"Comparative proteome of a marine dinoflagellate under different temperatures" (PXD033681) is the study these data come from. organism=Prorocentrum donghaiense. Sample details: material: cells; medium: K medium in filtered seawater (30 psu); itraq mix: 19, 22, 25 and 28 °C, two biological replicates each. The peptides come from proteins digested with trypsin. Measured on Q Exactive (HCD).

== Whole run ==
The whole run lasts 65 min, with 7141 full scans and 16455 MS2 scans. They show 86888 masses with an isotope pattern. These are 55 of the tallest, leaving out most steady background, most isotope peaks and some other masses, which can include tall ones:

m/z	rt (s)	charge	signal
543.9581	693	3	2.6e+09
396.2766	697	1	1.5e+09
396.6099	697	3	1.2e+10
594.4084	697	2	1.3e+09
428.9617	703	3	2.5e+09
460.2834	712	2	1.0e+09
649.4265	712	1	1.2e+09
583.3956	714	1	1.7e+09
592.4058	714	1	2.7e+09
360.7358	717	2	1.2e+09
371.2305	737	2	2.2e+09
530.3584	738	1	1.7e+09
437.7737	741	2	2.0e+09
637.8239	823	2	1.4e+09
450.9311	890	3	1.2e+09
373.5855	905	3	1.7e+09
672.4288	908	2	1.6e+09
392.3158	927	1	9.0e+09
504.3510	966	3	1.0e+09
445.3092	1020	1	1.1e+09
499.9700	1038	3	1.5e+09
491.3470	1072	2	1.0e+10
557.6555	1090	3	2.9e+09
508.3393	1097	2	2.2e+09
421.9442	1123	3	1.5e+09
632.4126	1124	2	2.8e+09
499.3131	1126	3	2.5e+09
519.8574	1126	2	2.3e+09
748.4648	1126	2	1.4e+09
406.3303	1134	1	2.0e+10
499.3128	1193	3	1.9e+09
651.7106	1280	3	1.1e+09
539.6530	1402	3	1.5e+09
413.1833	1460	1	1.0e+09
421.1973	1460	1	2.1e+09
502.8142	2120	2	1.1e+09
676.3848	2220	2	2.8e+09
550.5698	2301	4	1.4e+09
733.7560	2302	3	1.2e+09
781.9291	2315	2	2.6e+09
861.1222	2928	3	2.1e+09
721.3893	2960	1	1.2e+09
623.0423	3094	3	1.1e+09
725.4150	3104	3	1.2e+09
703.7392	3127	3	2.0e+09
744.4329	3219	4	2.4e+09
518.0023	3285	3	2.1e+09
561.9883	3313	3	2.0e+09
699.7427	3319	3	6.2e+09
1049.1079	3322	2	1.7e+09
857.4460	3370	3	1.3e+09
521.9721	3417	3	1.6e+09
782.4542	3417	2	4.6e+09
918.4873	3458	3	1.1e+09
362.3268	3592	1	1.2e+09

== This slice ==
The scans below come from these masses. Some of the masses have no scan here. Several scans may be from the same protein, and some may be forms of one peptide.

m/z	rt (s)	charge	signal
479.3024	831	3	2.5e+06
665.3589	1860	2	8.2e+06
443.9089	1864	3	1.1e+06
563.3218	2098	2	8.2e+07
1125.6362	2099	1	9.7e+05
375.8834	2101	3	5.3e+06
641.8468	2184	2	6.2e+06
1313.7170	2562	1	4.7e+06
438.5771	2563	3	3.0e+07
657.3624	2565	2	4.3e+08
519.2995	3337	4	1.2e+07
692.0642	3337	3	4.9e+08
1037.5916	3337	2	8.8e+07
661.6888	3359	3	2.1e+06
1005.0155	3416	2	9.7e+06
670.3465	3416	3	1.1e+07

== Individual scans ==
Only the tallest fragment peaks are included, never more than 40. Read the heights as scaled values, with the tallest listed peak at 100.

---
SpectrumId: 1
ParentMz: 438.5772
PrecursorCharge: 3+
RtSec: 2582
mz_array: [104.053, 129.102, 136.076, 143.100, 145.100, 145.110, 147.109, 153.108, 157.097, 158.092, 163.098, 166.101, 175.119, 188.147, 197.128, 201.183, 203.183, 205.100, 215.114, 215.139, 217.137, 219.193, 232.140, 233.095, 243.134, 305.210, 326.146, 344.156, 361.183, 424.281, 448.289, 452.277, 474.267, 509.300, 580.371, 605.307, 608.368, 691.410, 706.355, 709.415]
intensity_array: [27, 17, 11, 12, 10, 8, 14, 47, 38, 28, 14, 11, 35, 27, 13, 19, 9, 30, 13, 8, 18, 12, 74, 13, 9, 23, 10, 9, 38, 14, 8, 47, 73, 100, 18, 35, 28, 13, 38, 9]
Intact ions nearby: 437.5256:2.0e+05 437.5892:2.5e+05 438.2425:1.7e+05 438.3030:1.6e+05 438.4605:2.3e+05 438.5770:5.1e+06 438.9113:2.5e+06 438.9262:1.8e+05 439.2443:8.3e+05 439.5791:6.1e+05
Peak assignments: 175.119 y1 +R; 232.140 y2 +G; 361.183 y3 +E; 474.267 y4 +I; 605.307 y5 +M; 706.355 y6 +T; 452.277 b1 +(itraq8)-F; 509.300 b2 +G; 608.368 b3 +V; 709.415 b4 +T; 158.092 y1-17; 215.114 y2-17; 344.156 y3-17; 691.410 b4-18; 424.281 a1; 580.371 a3; 129.102 internal-GV-28; 157.097 internal-GV; 205.100 internal-TM-28; 215.139 internal-IE-28; 233.095 internal-TM; 243.134 internal-IE; 104.053 imm. M; 305.210 tag ion
Candidates:
#1 (itraq8)-FGVTMIEGR	high
Protein: S1 motif domain-containing protein (PCOR1329_LOCUS49238, A0ABN9UK49, Prorocentrum cordatum)

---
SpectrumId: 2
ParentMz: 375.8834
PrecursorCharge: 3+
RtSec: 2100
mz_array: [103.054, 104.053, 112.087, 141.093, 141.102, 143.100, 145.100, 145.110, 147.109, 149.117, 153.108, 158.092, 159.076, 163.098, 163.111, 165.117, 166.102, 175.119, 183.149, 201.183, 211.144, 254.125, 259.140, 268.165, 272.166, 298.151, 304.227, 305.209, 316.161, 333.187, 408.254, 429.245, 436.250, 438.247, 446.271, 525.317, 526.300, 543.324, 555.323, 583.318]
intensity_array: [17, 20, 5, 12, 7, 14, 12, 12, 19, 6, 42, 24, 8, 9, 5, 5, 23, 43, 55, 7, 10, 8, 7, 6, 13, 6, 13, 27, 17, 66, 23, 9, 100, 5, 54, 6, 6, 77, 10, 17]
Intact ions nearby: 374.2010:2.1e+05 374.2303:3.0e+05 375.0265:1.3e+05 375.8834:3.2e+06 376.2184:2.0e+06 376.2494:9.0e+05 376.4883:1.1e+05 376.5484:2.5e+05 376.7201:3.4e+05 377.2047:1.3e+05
Peak assignments: 175.119 y1 +R; 333.187 y3 +GT; 446.271 y4 +I; 543.324 y5 +P; 272.166 y5^2; 436.250 b1 +(itraq8)-M; 583.318 b2 +F; 158.092 y1-17; 259.140 y2-17; 316.161 y3-17; 429.245 y4-17; 525.317 y5-18; 526.300 y5-17; 408.254 a1; 555.323 a2; 159.076 internal-GT; 183.149 internal-PI-28; 211.144 internal-PI; 268.165 internal-PIG; 104.053 imm. M; 112.087 imm. R-17
Candidates:
#1 (itraq8)-MFPIGTR	fairly high
Protein: S1 motif domain-containing protein (PCOR1329_LOCUS69098, A0ABN9WSJ5, Prorocentrum cordatum)

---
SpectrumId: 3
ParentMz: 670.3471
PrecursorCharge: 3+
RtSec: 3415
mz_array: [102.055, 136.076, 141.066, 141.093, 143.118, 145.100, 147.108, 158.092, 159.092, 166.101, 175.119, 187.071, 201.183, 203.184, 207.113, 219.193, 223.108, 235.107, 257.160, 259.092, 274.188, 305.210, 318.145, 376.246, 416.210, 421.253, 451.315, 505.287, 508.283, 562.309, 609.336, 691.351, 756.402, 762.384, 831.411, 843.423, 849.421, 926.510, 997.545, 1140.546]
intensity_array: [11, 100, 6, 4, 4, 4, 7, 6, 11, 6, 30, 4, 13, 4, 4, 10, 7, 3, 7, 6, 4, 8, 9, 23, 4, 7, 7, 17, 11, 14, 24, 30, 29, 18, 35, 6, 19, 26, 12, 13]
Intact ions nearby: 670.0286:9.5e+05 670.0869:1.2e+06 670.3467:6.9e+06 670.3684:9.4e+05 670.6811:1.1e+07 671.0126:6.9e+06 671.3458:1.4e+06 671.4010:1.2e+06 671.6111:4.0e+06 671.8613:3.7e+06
Peak assignments: 175.119 y1 +R; 274.188 y2 +V; 421.253 y3 +F; 508.283 y4 +S; 609.336 y5 +T; 756.402 y6 +F; 926.510 y8 +GL; 997.545 y9 +A; 376.246 b1 +(itraq8)-A; 505.287 b2 +E; 562.309 b3 +G; 691.351 b4 +E; 762.384 b5 +A; 849.421 b6 +S; 1140.546 b9 +YAG; 158.092 y1-17; 257.160 y2-17; 831.411 b6-18; 187.071 internal-EG; 207.113 internal-YA-28; 235.107 internal-YA; 102.055 imm. E; 136.076 imm. Y; 305.210 tag ion
Candidates:
#1 (itraq8)-AEGEASYAGLFTSFVR	high
Protein: Uncharacterized protein (PCOR1329_LOCUS55373, A0ABN9V7L8, Prorocentrum cordatum)

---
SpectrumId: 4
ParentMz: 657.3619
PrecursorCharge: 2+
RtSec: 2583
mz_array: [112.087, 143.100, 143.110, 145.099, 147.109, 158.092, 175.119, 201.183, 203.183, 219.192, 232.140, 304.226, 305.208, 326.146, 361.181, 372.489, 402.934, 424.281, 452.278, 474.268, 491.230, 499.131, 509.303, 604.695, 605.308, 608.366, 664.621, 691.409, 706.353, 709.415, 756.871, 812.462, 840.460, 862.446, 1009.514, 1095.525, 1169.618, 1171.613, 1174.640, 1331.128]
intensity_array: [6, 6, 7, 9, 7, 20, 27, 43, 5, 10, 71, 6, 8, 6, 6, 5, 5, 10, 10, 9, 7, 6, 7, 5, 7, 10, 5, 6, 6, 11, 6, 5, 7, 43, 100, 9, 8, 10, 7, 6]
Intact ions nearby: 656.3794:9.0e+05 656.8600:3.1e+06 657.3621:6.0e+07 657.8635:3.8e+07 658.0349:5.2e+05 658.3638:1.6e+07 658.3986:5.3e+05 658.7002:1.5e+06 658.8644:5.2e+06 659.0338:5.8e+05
The same neutral mass as scan 1, at another charge and at about the same time. Shared peaks include that scan's b3, b4, y1, y2, y3, y4, y5 and y6.
Peak assignments: 175.119 y1 +R; 232.140 y2 +G; 361.181 y3 +E; 474.268 y4 +I; 605.308 y5 +M; 706.353 y6 +T; 862.446 y8 +GV; 452.278 b1 +(itraq8)-F; 509.303 b2 +G; 608.366 b3 +V; 709.415 b4 +T; 840.460 b5 +M; 158.092 y1-17; 691.409 b4-18; 424.281 a1; 812.462 a5; 112.087 imm. R-17
Candidates:
#1 (itraq8)-FGVTMIEGR	high
Protein: S1 motif domain-containing protein (PCOR1329_LOCUS49238, A0ABN9UK49, Prorocentrum cordatum)

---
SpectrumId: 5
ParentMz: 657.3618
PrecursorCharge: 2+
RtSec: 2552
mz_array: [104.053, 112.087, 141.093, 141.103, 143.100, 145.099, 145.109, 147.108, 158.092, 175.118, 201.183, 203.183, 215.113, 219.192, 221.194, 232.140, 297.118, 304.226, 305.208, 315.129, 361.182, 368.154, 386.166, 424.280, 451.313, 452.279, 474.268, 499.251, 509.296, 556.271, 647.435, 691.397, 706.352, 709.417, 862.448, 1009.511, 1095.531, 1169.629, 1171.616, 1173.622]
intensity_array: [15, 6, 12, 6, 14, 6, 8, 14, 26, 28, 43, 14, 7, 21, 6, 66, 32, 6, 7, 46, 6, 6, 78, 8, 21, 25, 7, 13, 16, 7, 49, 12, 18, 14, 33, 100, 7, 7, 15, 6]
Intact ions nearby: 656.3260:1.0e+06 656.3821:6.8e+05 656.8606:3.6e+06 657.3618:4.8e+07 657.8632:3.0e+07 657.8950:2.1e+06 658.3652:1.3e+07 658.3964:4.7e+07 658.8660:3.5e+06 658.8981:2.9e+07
The same precursor as scan 4. Recurring here: that scan's b2, b4, y1, y2, y3, y4, y6 and y8.
Peak assignments: 175.118 y1 +R; 232.140 y2 +G; 361.182 y3 +E; 474.268 y4 +I; 706.352 y6 +TM; 862.448 y8 +GV; 452.279 b1 +(itraq8)-F; 509.296 b2 +G; 709.417 b4 +VT; 158.092 y1-17; 215.113 y2-17; 691.397 b4-18; 424.280 a1; 104.053 imm. M; 112.087 imm. R-17
Candidates:
#1 (itraq8)-FGVTMIEGR	high
Protein: S1 motif domain-containing protein (PCOR1329_LOCUS49238, A0ABN9UK49, Prorocentrum cordatum)

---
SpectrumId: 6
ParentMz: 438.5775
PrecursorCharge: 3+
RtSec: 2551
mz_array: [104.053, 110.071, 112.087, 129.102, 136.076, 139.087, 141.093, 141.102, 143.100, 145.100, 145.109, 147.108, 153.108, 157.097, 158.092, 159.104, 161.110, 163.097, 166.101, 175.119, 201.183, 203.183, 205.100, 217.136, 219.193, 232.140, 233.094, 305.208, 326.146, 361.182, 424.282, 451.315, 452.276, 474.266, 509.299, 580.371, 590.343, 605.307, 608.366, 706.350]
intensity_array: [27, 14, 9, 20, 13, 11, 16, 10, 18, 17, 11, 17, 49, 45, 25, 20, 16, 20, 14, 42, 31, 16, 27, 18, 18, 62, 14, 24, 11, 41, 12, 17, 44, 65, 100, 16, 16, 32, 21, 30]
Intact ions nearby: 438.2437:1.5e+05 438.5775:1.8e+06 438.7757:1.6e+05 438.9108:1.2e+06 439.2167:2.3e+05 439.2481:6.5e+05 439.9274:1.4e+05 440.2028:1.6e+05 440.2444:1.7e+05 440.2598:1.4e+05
The same precursor as scan 1. The peaks in common include scan 1's b2, b3, y1, y2, y3, y4, y5 and y6.
Peak assignments: 175.119 y1 +R; 232.140 y2 +G; 361.182 y3 +E; 474.266 y4 +I; 605.307 y5 +M; 706.350 y6 +T; 452.276 b1 +(itraq8)-F; 509.299 b2 +G; 608.366 b3 +V; 158.092 y1-17; 424.282 a1; 580.371 a3; 129.102 internal-GV-28; 157.097 internal-GV; 205.100 internal-TM-28; 233.094 internal-TM; 104.053 imm. M; 112.087 imm. R-17
Candidates:
#1 (itraq8)-FGVTMIEGR	high
Protein: S1 motif domain-containing protein (PCOR1329_LOCUS49238, A0ABN9UK49, Prorocentrum cordatum)

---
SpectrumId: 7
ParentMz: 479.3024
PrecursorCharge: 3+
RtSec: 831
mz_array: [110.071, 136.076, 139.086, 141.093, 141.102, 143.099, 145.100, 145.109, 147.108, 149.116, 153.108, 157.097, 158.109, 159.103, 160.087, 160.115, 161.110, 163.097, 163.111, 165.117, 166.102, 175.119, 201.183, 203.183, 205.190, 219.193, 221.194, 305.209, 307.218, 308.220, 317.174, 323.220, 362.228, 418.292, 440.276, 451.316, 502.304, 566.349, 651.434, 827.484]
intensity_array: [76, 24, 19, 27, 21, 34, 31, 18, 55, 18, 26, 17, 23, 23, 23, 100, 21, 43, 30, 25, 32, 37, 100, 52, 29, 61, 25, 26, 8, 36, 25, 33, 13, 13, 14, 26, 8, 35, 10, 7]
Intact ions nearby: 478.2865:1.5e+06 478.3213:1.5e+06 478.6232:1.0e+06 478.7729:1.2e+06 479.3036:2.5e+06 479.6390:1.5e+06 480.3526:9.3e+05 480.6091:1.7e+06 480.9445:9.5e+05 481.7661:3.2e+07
Peak assignments: -
Candidates: none found

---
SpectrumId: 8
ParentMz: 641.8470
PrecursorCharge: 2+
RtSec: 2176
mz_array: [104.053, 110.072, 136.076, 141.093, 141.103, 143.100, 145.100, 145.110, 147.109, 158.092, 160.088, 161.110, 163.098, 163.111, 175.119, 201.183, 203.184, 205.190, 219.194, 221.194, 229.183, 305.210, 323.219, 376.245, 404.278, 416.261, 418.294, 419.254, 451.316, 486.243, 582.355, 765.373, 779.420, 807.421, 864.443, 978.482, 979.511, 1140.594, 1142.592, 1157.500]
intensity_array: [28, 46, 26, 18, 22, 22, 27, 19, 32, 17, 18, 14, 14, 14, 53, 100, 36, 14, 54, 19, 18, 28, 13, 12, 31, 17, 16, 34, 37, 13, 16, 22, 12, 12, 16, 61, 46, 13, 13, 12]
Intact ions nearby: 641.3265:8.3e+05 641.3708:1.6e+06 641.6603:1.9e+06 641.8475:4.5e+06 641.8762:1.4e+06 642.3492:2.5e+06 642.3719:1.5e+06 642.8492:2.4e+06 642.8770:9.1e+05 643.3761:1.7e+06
Peak assignments: 175.119 y1 +R; 765.373 y7; 864.443 y8 +V; 419.254 b1 +(itraq8)-N; 158.092 y1-17; 104.053 imm. M; 305.210 tag ion
Candidates:
#1 (itraq8)-NVSAMIMGR	high
Protein: Uncharacterized protein (PCOR1329_LOCUS22635, A0ABN9RPX0, Prorocentrum cordatum)

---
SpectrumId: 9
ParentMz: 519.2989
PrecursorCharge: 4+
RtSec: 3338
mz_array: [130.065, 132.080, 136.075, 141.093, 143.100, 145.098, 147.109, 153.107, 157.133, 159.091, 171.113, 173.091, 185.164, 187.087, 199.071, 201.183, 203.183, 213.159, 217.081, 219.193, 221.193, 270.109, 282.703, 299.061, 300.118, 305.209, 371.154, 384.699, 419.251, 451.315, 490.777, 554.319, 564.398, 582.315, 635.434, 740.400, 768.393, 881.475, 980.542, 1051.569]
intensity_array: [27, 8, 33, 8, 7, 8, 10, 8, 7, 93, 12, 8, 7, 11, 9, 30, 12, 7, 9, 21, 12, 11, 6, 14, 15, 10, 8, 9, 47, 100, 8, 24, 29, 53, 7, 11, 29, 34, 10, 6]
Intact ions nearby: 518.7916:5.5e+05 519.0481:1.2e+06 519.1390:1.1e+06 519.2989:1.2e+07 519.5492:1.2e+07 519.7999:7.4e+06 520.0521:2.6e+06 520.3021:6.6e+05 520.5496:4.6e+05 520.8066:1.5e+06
Peak assignments: 451.315 y1 +K(itraq8); 564.398 y2 +I; 282.703 y2^2; 635.434 y3 +A; 419.251 b1 +(itraq8)-N; 582.315 b2 +Y; 768.393 b3 +W; 881.475 b4 +L; 980.542 b5 +V; 554.319 a2; 740.400 a3; 171.113 internal-VA; 173.091 internal-AT; 185.164 internal-LV-28; 199.071 internal-TD-18; 213.159 internal-LV; 217.081 internal-TD; 136.075 imm. Y; 159.091 imm. W; 305.209 tag ion
Candidates:
#1 (itraq8)-NYWLVAATDTAIK(itraq8)	high
Protein: Guanine nucleotide-binding protein subunit beta-like protein (PCOR1329_LOCUS7488, A0ABN9Q397, Prorocentrum cordatum)

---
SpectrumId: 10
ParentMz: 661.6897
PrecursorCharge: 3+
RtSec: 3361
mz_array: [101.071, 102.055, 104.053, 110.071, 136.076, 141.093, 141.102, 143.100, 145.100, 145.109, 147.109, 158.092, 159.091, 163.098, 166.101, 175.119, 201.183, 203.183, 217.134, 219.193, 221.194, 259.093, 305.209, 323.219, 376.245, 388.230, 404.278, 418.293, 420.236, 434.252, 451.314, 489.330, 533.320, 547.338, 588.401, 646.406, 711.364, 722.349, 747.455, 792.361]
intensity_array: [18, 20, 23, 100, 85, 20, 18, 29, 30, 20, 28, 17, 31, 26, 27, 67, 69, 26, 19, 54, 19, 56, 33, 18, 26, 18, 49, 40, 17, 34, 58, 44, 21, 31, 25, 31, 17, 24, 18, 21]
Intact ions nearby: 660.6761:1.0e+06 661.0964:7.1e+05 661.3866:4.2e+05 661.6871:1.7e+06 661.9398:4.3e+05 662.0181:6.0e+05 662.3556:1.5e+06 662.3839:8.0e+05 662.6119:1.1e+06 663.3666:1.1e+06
Peak assignments: 175.119 y1 +R; 388.230 y3 +VN; 792.361 y7; 434.252 b1 +(itraq8)-E; 547.338 b2 +I; 646.406 b3 +V; 747.455 b4 +T; 158.092 y1-17; 102.055 imm. E; 104.053 imm. M
Candidates:
#1 (itraq8)-EIVTPFSISMADVNR	high
Protein: PH domain-containing protein (PCOR1329_LOCUS55202, A0ABN9V6T8, Prorocentrum cordatum)

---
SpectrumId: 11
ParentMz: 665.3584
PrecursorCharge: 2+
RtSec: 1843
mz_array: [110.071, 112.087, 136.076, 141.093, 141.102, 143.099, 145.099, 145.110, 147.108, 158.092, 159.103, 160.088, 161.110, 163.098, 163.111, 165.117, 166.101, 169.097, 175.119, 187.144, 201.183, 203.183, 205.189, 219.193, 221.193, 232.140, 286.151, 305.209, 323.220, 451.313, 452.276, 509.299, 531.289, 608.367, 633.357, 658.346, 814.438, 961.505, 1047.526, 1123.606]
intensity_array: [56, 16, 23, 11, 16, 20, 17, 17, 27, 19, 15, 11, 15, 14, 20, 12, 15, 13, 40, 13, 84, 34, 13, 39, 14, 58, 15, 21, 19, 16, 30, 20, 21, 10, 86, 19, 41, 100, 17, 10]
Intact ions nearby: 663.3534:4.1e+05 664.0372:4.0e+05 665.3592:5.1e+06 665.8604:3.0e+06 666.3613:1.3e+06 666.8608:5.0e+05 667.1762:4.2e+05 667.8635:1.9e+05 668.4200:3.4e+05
Compared with scan 6, the neutral mass is about 15.99 Da heavier. Recurring here: scan 6's b1, b2, b3, y1 and y2.
Peak assignments: 175.119 y1 +R; 232.140 y2 +G; 452.276 b1 +(itraq8)-F; 509.299 b2 +G; 608.367 b3 +V; 158.092 y1-17; 658.346 y6-64; 814.438 y8-64; 633.357 parent-64^2; 112.087 imm. R-17; 305.209 tag ion
Candidates:
#1 (itraq8)-FGVTM(ox)IEGR	high
Protein: S1 motif domain-containing protein (PCOR1329_LOCUS49238, A0ABN9UK49, Prorocentrum cordatum)

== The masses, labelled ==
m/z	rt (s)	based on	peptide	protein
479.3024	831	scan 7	unknown	-
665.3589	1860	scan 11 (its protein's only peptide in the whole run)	(itraq8)-FGVTM(ox)IEGR	S1 motif domain-containing protein (A0ABN9UK49) (rests on one peptide)
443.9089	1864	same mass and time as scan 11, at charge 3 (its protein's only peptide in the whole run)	(itraq8)-FGVTM(ox)IEGR	S1 motif domain-containing protein (A0ABN9UK49) (rests on one peptide)
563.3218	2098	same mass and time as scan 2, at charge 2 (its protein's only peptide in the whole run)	(itraq8)-MFPIGTR	S1 motif domain-containing protein (A0ABN9WSJ5) (rests on one peptide)
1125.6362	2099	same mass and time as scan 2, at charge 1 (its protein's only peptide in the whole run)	(itraq8)-MFPIGTR	S1 motif domain-containing protein (A0ABN9WSJ5) (rests on one peptide)
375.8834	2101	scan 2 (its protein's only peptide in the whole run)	(itraq8)-MFPIGTR	S1 motif domain-containing protein (A0ABN9WSJ5) (rests on one peptide)
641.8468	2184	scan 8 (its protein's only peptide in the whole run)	(itraq8)-NVSAMIMGR	Uncharacterized protein (A0ABN9RPX0) (rests on one peptide)
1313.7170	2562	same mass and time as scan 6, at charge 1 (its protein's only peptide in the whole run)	(itraq8)-FGVTMIEGR	S1 motif domain-containing protein (A0ABN9UK49) (rests on one peptide)
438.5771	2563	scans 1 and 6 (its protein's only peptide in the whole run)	(itraq8)-FGVTMIEGR	S1 motif domain-containing protein (A0ABN9UK49) (rests on one peptide)
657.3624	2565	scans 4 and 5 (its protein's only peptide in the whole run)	(itraq8)-FGVTMIEGR	S1 motif domain-containing protein (A0ABN9UK49) (rests on one peptide)
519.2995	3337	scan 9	(itraq8)-NYWLVAATDTAIK(itraq8)	Guanine nucleotide-binding protein subunit beta-like protein (A0ABN9Q397)
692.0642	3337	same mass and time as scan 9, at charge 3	(itraq8)-NYWLVAATDTAIK(itraq8)	Guanine nucleotide-binding protein subunit beta-like protein (A0ABN9Q397)
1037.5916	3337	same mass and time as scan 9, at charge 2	(itraq8)-NYWLVAATDTAIK(itraq8)	Guanine nucleotide-binding protein subunit beta-like protein (A0ABN9Q397)
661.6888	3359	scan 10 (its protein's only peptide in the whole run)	(itraq8)-EIVTPFSISMADVNR	PH domain-containing protein (A0ABN9V6T8) (rests on one peptide)
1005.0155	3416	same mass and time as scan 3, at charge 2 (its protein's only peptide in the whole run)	(itraq8)-AEGEASYAGLFTSFVR	Uncharacterized protein (A0ABN9V7L8) (rests on one peptide)
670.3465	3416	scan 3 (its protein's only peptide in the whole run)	(itraq8)-AEGEASYAGLFTSFVR	Uncharacterized protein (A0ABN9V7L8) (rests on one peptide)